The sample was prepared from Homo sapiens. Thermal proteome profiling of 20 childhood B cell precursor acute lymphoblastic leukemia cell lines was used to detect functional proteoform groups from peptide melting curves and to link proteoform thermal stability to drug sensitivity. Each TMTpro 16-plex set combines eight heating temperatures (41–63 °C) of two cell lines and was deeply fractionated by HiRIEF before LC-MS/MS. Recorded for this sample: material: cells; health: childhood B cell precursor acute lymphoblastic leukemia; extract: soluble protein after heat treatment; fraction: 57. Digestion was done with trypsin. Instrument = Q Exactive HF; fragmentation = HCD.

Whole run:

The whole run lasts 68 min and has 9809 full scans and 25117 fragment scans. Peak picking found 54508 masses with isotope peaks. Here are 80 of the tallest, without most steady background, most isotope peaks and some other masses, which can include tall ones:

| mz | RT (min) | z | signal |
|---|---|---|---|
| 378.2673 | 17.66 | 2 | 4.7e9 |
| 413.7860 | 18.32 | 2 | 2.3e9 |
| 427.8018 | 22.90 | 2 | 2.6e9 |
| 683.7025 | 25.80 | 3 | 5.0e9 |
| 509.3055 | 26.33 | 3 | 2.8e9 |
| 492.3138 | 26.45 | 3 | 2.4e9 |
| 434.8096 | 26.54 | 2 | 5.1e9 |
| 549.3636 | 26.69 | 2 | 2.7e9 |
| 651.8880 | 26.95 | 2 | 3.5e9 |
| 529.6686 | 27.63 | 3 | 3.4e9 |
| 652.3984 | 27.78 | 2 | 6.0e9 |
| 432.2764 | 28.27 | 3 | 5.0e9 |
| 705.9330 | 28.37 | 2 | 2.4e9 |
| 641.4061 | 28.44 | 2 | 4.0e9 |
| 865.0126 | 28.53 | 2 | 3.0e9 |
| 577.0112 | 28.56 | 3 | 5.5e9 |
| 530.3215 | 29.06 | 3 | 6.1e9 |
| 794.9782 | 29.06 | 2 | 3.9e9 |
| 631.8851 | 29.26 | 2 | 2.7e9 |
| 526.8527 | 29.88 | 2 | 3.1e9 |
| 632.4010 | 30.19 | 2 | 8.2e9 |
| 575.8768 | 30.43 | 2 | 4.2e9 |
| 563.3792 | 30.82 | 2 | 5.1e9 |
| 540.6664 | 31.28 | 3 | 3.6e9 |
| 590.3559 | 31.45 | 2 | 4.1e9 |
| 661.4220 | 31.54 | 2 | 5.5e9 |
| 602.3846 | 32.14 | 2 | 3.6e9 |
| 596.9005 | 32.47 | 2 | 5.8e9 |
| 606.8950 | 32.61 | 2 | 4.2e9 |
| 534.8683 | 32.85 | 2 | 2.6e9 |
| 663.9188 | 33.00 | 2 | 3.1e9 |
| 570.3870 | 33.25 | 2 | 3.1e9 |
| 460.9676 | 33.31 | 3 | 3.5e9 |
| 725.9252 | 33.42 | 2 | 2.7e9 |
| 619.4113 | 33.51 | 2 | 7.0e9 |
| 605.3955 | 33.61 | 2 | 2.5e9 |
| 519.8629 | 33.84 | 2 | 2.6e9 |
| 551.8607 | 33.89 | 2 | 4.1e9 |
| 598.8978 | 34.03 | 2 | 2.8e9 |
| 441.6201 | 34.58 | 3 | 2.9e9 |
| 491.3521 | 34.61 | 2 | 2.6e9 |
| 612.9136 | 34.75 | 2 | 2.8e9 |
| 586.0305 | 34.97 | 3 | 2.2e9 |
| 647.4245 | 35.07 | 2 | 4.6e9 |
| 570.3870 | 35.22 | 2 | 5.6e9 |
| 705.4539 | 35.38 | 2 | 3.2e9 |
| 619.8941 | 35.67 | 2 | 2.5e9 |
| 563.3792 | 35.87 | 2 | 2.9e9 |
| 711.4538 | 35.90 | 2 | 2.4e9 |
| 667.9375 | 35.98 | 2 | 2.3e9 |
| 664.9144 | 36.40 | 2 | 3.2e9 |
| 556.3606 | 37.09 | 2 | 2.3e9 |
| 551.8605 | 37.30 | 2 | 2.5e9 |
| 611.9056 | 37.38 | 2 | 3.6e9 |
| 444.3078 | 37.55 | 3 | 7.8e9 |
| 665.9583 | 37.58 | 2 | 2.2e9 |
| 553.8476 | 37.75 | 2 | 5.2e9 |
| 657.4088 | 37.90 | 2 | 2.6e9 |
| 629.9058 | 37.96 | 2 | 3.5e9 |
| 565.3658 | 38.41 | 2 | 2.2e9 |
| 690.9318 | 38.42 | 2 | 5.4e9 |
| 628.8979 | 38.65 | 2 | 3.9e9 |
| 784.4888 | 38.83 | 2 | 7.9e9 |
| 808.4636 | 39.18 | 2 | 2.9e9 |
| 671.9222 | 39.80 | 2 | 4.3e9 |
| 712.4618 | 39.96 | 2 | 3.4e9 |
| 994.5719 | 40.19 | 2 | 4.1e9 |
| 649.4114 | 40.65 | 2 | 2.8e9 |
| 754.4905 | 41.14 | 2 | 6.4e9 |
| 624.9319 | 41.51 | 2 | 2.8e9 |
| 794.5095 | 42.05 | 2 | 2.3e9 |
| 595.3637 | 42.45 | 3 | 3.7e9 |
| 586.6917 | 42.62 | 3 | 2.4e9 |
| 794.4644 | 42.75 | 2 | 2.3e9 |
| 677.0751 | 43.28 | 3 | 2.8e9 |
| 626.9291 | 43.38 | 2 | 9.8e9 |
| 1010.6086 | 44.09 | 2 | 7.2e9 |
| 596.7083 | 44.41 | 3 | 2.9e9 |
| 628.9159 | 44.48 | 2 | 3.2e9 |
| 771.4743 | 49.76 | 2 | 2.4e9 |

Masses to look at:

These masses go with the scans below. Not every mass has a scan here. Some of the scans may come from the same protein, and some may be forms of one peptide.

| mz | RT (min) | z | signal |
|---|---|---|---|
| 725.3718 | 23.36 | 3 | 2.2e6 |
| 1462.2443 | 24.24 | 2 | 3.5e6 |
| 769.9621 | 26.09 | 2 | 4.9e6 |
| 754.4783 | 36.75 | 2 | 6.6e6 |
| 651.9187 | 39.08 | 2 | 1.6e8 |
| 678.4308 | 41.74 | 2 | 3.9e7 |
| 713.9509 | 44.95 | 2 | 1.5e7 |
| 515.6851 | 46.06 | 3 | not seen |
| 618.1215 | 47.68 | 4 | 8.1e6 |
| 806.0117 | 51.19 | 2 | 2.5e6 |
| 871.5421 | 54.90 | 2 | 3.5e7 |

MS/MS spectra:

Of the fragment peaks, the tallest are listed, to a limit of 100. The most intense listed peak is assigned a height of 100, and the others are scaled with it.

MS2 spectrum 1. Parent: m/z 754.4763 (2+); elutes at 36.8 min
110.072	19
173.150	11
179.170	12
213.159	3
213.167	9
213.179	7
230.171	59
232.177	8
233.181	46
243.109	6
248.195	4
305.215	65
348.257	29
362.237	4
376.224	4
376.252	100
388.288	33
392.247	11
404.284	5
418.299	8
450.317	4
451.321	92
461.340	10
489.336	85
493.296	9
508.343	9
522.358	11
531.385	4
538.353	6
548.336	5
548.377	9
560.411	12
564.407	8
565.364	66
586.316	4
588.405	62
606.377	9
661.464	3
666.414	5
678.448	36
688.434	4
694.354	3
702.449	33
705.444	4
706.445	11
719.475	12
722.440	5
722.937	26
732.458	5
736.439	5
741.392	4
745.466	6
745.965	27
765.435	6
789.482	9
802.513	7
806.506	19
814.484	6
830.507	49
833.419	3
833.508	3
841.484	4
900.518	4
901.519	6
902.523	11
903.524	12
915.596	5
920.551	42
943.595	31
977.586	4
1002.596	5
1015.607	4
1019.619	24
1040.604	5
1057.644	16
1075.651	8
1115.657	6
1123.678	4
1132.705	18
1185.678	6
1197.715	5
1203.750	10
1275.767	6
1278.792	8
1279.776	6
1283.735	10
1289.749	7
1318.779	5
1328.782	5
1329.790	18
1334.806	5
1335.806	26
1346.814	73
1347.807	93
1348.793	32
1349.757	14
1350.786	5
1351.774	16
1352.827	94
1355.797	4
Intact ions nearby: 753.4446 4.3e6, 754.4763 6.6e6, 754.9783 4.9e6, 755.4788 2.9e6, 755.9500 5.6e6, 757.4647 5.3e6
Likeliest peptide: [+304.2071]-ALVNQLNK[+304.2071]
Confidence in the match: 99%
From: E3 ubiquitin-protein ligase UBR4 (UBR4, Q5T4S7)
Explained peaks: 376.252 b1 | 451.321 y1 | 489.336 b2 | 565.364 y2 | 305.215 tag ion | 588.405 b3 | 830.507 b5 | 920.551 y5 | 678.448 y3 | 702.449 b4 | 943.595 b6 | 348.257 a1 | 745.965 precursor-NH3^2 | 1019.619 y6 | 806.506 y4 | 1132.705 y7 | 1057.644 b7 | 903.524 y5-NH3 | 560.411 a3 | 461.340 a2 | 789.482 y4-NH3 | 802.513 a5 | 243.109 int(NQ) | 745.466 precursor-H2O^2 | 548.336 y2-NH3 | 915.596 a6 | 1002.596 y6-NH3 | 1040.604 b7-NH3 | 213.159 int(LV)

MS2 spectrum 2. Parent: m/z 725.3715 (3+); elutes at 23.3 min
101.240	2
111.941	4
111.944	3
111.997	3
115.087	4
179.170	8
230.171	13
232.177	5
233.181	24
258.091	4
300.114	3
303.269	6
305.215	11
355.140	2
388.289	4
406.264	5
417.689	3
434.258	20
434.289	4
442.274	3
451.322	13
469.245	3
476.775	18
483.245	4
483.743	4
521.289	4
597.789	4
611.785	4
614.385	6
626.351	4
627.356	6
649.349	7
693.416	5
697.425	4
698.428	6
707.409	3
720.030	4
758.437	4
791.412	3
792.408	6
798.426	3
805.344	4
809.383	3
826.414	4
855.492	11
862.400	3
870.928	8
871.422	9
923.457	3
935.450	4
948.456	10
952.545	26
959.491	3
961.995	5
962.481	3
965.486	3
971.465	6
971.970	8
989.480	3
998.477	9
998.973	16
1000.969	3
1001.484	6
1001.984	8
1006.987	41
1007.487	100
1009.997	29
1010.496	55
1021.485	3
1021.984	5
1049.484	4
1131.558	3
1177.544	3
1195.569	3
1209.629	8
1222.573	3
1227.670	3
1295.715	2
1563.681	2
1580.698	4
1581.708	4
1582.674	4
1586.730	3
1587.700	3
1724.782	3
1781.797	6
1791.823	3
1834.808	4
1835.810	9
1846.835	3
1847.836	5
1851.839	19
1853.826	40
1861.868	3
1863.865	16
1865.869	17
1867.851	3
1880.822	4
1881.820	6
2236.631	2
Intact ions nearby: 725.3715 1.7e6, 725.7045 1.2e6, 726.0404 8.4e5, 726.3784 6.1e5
Likeliest peptide: [+304.2071]-ESQC[+57.0215]RPC[+57.0215]PPGSYK[+304.2071]
Confidence in the match: 99%
From: Ephrin type-B receptor 3 (EPHB3, P54753)
Explained peaks: 952.545 y6 | 434.258 b1 | 476.775 y6^2 | 451.322 y1 | 855.492 y5 | 305.215 tag ion | 948.456 b5-NH3 | 871.422 y12^2 isotope | 1209.629 y8 | 870.928 y12^2 | 649.349 b3 | 614.385 y2 | 406.264 a1 | 483.743 b5^2 isotope | 483.245 b5^2 | 758.437 y4 | 521.289 b2 | 611.785 b7^2 | 965.486 b5 | 862.400 b12^2 | 809.383 b4 | 1222.573 b7

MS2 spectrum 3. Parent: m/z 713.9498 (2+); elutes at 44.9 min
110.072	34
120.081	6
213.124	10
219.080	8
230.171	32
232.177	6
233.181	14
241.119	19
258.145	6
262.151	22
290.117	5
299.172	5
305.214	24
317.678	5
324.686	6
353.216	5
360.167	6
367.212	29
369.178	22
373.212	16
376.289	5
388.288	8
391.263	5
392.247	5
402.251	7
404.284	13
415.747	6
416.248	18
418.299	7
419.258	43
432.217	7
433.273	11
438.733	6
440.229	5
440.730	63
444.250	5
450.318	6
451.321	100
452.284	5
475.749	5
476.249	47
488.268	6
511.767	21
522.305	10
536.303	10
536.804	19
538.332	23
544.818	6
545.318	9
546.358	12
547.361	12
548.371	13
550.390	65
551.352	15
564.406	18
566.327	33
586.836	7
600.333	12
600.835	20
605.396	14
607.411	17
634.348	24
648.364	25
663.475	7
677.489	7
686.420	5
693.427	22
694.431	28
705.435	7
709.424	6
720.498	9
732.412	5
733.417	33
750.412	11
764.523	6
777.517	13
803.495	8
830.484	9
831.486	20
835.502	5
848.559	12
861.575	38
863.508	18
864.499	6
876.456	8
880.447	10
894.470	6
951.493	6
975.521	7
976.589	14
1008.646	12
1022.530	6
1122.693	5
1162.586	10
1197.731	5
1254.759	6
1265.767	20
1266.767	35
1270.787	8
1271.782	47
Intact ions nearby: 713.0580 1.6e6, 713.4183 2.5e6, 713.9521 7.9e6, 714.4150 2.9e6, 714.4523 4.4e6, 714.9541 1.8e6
Likeliest peptide: [+304.2071]-NFPSLIK[+304.2071]
Confidence in the match: 99%
From: Protein O-GlcNAcase (OGA, O60502)
Explained peaks: 451.321 y1 | 419.258 b1 | 861.575 y5 | 566.327 b2 | 305.214 tag ion | 538.332 a2 | 564.406 y2 | 976.589 b6 | 1008.646 y6 | 750.412 b4 | 705.435 precursor-NH3^2 | 677.489 y3 | 764.523 y4 | 120.081 imm. F | 391.263 a1

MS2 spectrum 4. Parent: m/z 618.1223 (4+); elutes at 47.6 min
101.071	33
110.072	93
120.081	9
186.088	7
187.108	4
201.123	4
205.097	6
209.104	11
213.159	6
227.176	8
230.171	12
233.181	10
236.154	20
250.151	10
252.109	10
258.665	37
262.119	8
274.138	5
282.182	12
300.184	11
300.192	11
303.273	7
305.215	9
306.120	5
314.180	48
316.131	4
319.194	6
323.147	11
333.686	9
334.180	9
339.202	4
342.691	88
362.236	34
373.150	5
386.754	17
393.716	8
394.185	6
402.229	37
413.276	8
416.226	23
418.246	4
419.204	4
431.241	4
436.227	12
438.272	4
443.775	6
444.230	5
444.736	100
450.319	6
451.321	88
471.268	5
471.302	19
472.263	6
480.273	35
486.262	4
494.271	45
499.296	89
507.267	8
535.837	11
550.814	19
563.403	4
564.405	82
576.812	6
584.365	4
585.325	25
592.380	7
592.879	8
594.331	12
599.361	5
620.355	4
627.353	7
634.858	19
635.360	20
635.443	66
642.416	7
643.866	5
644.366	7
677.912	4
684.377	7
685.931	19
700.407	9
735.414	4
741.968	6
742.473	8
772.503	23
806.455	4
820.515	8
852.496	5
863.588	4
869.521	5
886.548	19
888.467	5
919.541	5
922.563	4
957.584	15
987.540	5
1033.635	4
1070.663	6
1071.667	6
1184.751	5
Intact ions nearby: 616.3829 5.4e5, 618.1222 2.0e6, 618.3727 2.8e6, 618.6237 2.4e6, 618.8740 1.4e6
Likeliest peptide: [+304.2071]-GHQGFGVLSVILANHAIK[+304.2071]
Confidence in the match: 99%
From: E3 ubiquitin-protein ligase UBR4 (UBR4, Q5T4S7)
Explained peaks: 444.736 b6^2 | 110.072 imm. H | 499.296 b2 | 342.691 b4^2 | 451.321 y1 | 564.405 y2 | 635.443 y3 | 314.180 b3^2 | 494.271 b7^2 | 362.236 b1 | 101.071 imm. Q | 585.325 b9-H2O^2 | 416.226 b5^2 | 772.503 y4 | 635.360 b10-H2O^2 isotope | 471.302 a2 | 634.858 b10-H2O^2 | 550.814 b8^2 | 886.548 y5 | 386.754 y4^2 | 957.584 y6 | 594.331 b9^2 | 436.227 b6-NH3^2 | 282.182 int(VLS-H2O) | 209.104 int(HA) | 323.147 int(HQG) | 535.837 y7^2 | 300.192 int(VLS) | 250.151 b2^2 | 252.109 int(NH) | 120.081 imm. F | 305.215 tag ion | 700.407 b11^2 | 333.686 b4-H2O^2 | 334.180 b4-NH3^2 | 592.879 y8^2 isotope | 262.119 int(GFG) | 227.176 int(IL) | 742.473 y11^2 isotope | 413.276 int(LSVI) | 186.088 int(QG) | 627.353 b3 | 684.377 b4 | 644.366 b10^2 isotope | 592.380 y8^2 | 1071.667 y7 isotope | 741.968 y11^2 | 443.775 y5^2 | 394.185 int(ANHA) | 205.097 int(GF) | 1070.663 y7 | 213.159 int(VL) | 643.866 b10^2 | 888.467 b6 | 987.540 b7 | 599.361 a3 | 869.521 y5-NH3 | 187.108 int(SV) | 201.123 int(LS)

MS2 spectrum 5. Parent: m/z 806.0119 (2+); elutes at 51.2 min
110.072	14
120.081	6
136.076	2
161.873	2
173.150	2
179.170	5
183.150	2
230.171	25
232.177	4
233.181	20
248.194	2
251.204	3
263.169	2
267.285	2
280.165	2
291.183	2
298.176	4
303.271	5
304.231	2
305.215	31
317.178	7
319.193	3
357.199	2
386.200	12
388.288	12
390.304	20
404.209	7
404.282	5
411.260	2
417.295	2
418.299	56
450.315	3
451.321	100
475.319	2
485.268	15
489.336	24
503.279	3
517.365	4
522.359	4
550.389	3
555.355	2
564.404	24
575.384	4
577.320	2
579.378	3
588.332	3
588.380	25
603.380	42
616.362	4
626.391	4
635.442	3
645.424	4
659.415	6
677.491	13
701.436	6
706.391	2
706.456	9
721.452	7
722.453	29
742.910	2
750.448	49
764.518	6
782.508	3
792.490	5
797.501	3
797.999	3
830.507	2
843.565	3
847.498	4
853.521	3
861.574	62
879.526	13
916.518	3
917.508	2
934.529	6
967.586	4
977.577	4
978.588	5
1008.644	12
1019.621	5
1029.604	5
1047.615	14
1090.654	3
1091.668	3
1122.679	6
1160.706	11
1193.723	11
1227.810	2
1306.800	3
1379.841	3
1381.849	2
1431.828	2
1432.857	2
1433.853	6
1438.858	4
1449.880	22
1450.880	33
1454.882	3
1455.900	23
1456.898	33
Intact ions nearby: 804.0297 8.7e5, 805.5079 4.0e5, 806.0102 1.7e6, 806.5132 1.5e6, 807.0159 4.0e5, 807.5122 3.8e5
Relative to scan 3, the neutral mass is about 184.12 Da heavier. The peaks in common include that scan's y1, y2, y3, y4, y5 and y6. Moved by the same mass: scan 3's b1 to 603.380 (b3 here), b2 to 750.448 (b4 here), b4 to 934.529 (b6 here), b6 to 1160.706 (b8 here).
Likeliest peptide: [+304.2071]-LANFPSLIK[+304.2071]
Confidence in the match: 99%
From: Protein O-GlcNAcase (OGA, O60502)
Explained peaks: 451.321 y1 | 861.574 y5 | 418.299 b1 | 750.448 b4 | 603.380 b3 | 305.215 tag ion | 722.453 a4 | 489.336 b2 | 564.404 y2 | 390.304 a1 | 1047.615 b7 | 677.491 y3 | 1008.644 y6 | 1193.723 y8 | 1160.706 b8 | 934.529 b6 | 1122.679 y7 | 120.081 imm. F | 764.518 y4 | 1019.621 a7 | 1029.604 b7-H2O | 847.498 b5 | 298.176 int(PSL) | 575.384 a3 | 797.999 precursor-NH3^2 isotope | 916.518 b6-H2O | 797.501 precursor-NH3^2 | 843.565 y5-H2O | 917.508 b6-NH3 | 280.165 int(PSL-H2O) | 411.260 int(PSLI)

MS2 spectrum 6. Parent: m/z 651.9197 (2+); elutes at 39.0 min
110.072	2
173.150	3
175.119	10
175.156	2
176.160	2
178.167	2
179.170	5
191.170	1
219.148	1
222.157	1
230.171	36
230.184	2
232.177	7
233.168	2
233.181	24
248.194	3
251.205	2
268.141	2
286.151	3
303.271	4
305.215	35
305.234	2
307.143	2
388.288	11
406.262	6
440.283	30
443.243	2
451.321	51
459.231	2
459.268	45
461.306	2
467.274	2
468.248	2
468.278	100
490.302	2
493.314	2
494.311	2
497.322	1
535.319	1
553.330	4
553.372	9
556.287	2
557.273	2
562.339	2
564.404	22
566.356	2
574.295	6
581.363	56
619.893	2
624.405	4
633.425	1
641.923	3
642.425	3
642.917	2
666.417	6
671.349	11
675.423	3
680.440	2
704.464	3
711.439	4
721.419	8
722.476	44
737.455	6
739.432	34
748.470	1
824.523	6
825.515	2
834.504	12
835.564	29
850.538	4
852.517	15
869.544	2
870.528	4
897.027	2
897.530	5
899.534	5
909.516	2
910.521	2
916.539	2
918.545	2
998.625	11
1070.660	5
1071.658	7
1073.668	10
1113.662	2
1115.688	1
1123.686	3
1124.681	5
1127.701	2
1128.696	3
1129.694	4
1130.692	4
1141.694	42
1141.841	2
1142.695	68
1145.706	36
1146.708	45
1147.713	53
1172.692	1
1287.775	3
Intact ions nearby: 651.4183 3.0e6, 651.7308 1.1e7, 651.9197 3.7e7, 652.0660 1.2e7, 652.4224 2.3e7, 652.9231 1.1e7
Likeliest peptide: unidentified

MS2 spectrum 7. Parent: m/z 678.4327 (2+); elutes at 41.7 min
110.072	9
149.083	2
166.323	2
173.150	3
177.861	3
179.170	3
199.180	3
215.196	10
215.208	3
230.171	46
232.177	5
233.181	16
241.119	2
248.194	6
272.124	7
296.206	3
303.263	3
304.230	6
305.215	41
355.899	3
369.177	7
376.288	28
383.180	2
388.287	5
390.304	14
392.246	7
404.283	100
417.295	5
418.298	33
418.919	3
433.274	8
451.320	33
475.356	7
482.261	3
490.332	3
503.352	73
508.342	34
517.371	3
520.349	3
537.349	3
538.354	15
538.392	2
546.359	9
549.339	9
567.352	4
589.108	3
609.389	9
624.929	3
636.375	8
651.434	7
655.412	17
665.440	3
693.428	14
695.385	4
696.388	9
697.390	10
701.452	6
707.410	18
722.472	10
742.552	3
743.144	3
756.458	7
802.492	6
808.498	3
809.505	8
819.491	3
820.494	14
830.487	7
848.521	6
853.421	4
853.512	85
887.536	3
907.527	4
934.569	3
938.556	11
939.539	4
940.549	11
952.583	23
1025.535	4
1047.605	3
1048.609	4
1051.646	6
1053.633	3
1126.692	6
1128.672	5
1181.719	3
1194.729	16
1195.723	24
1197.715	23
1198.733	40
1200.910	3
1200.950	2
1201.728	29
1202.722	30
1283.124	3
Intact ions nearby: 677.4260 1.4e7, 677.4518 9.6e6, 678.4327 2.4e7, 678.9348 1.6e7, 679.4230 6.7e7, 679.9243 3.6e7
Likeliest peptide: [+304.2071]-VVPTFGK[+304.2071]
Confidence in the match: 99%
From: Ubiquitin-like FUBI-ribosomal protein eS30 fusion protein (FAU, P62861)
Explained peaks: 404.283 b1 | 853.512 y5 | 503.352 b2 | 305.215 tag ion | 508.342 y2 | 451.320 y1 | 376.288 a1 | 952.583 y6 | 655.412 y3 | 475.356 a2 | 756.458 y4 | 848.521 b5 | 701.452 b4 | 887.536 b6-H2O | 490.332 y2-H2O | 934.569 y6-H2O

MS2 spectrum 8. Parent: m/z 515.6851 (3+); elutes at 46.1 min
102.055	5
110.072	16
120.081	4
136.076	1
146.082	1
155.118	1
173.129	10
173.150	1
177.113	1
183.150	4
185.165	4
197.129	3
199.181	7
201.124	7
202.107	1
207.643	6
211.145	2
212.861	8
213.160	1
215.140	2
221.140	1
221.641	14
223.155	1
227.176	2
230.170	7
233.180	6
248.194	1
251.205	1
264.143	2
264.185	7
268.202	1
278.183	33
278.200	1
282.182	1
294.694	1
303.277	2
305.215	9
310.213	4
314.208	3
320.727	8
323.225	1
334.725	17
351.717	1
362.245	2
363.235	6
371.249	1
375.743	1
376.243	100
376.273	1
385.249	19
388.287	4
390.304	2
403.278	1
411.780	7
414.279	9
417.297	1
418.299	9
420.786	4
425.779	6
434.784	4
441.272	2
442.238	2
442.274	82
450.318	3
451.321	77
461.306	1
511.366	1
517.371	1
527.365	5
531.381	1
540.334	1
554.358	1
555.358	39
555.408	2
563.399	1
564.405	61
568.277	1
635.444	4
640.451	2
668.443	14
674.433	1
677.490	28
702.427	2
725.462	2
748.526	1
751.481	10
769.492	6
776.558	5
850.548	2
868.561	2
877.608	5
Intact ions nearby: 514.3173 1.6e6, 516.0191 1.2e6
Likeliest peptide: [+304.2071]-HLLTVLLK[+304.2071]
Confidence in the match: 99%
From: E3 ubiquitin-protein ligase UBR4 (UBR4, Q5T4S7)
Explained peaks: 376.243 b4-H2O^2 | 442.274 b1 | 451.321 y1 | 564.405 y2 | 555.358 b2 | 278.183 b2^2 | 677.490 y3 | 385.249 b4^2 | 334.725 b3^2 | 110.072 imm. H | 221.641 b1^2 | 668.443 b3 | 173.129 int(TV-CO) | 751.481 b4-H2O | 414.279 a1 | 305.215 tag ion | 201.124 int(TV) | 199.181 int(LL-CO) | 769.492 b4 | 425.779 b5-H2O^2 | 776.558 y4 | 527.365 a2 | 877.608 y5 | 185.165 int(VL-CO) | 434.784 b5^2 | 314.208 int(LTV) | 197.129 int(LT-H2O) | 850.548 b5-H2O | 215.140 int(LT) | 640.451 a3 | 868.561 b5 | 227.176 int(LL) | 213.160 int(VL)

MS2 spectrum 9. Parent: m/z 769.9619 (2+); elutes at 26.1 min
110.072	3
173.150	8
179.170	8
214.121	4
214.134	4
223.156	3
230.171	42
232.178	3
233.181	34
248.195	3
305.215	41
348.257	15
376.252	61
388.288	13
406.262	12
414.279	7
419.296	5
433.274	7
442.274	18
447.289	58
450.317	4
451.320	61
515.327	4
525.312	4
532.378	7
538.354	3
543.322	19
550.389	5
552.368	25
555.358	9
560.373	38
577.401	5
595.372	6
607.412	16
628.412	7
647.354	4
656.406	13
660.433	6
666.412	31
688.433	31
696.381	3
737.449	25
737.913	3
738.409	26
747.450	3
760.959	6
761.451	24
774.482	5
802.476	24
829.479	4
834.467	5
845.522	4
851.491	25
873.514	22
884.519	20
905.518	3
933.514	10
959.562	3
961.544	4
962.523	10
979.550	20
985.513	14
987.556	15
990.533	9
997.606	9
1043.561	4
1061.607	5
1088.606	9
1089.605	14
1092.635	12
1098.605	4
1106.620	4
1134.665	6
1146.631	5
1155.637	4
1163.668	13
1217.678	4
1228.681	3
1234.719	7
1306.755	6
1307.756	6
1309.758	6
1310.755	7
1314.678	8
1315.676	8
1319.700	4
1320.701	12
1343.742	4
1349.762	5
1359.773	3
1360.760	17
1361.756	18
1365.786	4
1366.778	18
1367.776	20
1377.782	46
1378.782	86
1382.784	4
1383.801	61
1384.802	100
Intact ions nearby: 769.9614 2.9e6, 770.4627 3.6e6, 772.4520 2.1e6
Likeliest peptide: [+304.2071]-AALQNANTK[+304.2071]
Confidence in the match: 99%
From: E3 ubiquitin-protein ligase UBR4 (UBR4, Q5T4S7)
Explained peaks: 451.320 y1 | 376.252 b1 | 447.289 b2 | 305.215 tag ion | 560.373 b3 | 666.412 y3 | 688.433 b4 | 552.368 y2 | 737.449 y4 | 851.491 y5 | 802.476 b5 | 761.451 precursor-NH3^2 | 873.514 b6 | 979.550 y6 | 987.556 b7 | 348.257 a1 | 1163.668 y8 | 1092.635 y7 | 962.523 y6-NH3 | 1088.606 b8 | 532.378 a3 | 760.959 precursor-H2O^2 | 660.433 a4 | 774.482 a5 | 834.467 y5-NH3 | 419.296 a2 | 961.544 y6-H2O | 845.522 a6 | 959.562 a7

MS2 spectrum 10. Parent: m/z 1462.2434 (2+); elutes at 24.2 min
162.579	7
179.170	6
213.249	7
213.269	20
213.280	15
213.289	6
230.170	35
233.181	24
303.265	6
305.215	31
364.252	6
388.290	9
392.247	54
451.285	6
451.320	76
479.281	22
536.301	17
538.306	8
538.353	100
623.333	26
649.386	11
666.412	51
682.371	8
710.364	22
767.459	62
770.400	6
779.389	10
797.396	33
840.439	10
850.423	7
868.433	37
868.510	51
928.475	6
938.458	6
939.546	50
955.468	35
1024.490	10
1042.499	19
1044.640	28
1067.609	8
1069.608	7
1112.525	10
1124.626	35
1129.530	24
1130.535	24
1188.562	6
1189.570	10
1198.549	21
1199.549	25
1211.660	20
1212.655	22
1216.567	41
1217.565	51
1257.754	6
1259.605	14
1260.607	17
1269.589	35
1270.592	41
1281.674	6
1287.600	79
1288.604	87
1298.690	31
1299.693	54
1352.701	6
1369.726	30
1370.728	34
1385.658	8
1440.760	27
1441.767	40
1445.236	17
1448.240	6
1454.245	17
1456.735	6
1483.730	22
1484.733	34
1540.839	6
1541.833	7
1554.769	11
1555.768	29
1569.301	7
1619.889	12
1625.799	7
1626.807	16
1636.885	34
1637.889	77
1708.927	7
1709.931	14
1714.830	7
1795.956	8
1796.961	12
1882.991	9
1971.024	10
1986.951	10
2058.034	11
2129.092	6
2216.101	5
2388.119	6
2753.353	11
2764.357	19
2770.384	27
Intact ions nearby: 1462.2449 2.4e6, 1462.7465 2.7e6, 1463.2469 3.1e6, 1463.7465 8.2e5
Likeliest peptide: [+304.2071]-SSGSSSASSSSAPVAASSGQATTQSK[+304.2071]
Confidence in the match: 99%
From: E3 ubiquitin-protein ligase UBR4 (UBR4, Q5T4S7)
Explained peaks: 538.353 y2 | 1288.604 b12 isotope | 1287.600 b12 | 451.320 y1 | 767.459 y4 | 392.247 b1 | 868.510 y5 | 1217.565 b11 isotope | 666.412 y3 | 939.546 y6 | 1216.567 b11 | 1270.592 b12-H2O isotope | 1441.767 y12 isotope | 868.433 b7 | 955.468 b8 | 1124.626 y8 | 1269.589 b12-H2O | 1484.733 b14 isotope | 1636.885 y14 | 1370.728 y11 isotope | 797.396 b6 | 1298.690 y10 | 305.215 tag ion | 1369.726 y11 | 1440.760 y12 | 623.333 b4 | 1199.549 b11-H2O isotope | 1130.535 b10 isotope | 1129.530 b10 | 1483.730 b14 | 479.281 b2 | 710.364 b5 | 1212.655 y9 isotope | 1198.549 b11-H2O | 1211.660 y9 | 1042.499 b9 | 1260.607 a12 isotope | 536.301 b3 | 1259.605 a12 | 1554.769 b15 | 649.386 y3-NH3 | 779.389 b6-H2O | 840.439 a7 | 1024.490 b9-H2O | 682.371 a5 | 1067.609 y7 | 850.423 b7-H2O | 1625.799 b16 | 451.285 a2 | 1352.701 y11-NH3 | 1188.562 a11 | 1281.674 y10-NH3 | 364.252 a1

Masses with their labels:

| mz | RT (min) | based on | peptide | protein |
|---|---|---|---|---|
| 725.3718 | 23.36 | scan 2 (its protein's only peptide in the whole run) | [+304.2071]-ESQC[+57.0215]RPC[+57.0215]PPGSYK[+304.2071] | EPHB3 (rests on one peptide) |
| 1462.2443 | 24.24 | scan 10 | [+304.2071]-SSGSSSASSSSAPVAASSGQATTQSK[+304.2071] | UBR4 |
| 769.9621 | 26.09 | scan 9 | [+304.2071]-AALQNANTK[+304.2071] | UBR4 |
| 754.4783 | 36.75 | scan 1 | [+304.2071]-ALVNQLNK[+304.2071] | UBR4 |
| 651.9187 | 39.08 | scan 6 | unknown | - |
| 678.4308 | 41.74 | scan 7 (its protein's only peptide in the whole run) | [+304.2071]-VVPTFGK[+304.2071] | FAU (rests on one peptide) |
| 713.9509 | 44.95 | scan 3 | [+304.2071]-NFPSLIK[+304.2071] | OGA |
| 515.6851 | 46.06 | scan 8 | [+304.2071]-HLLTVLLK[+304.2071] | UBR4 |
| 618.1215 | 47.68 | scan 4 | [+304.2071]-GHQGFGVLSVILANHAIK[+304.2071] | UBR4 |
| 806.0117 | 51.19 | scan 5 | [+304.2071]-LANFPSLIK[+304.2071] | OGA |
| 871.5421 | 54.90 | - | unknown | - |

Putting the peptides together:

- Scans 1, 4, 8, 9 and 10: 5 peptides of E3 ubiquitin-protein ligase UBR4 (UBR4, Q5T4S7). These scans cover residues 465-482, 3339-3364, 3394-3401, 4503-4510 and 4907-4915 of its 5183 residues.
- Scans 3 and 5: 2 peptides of Protein O-GlcNAcase (OGA, O60502). These scans cover residues 836-844 of its 916 residues.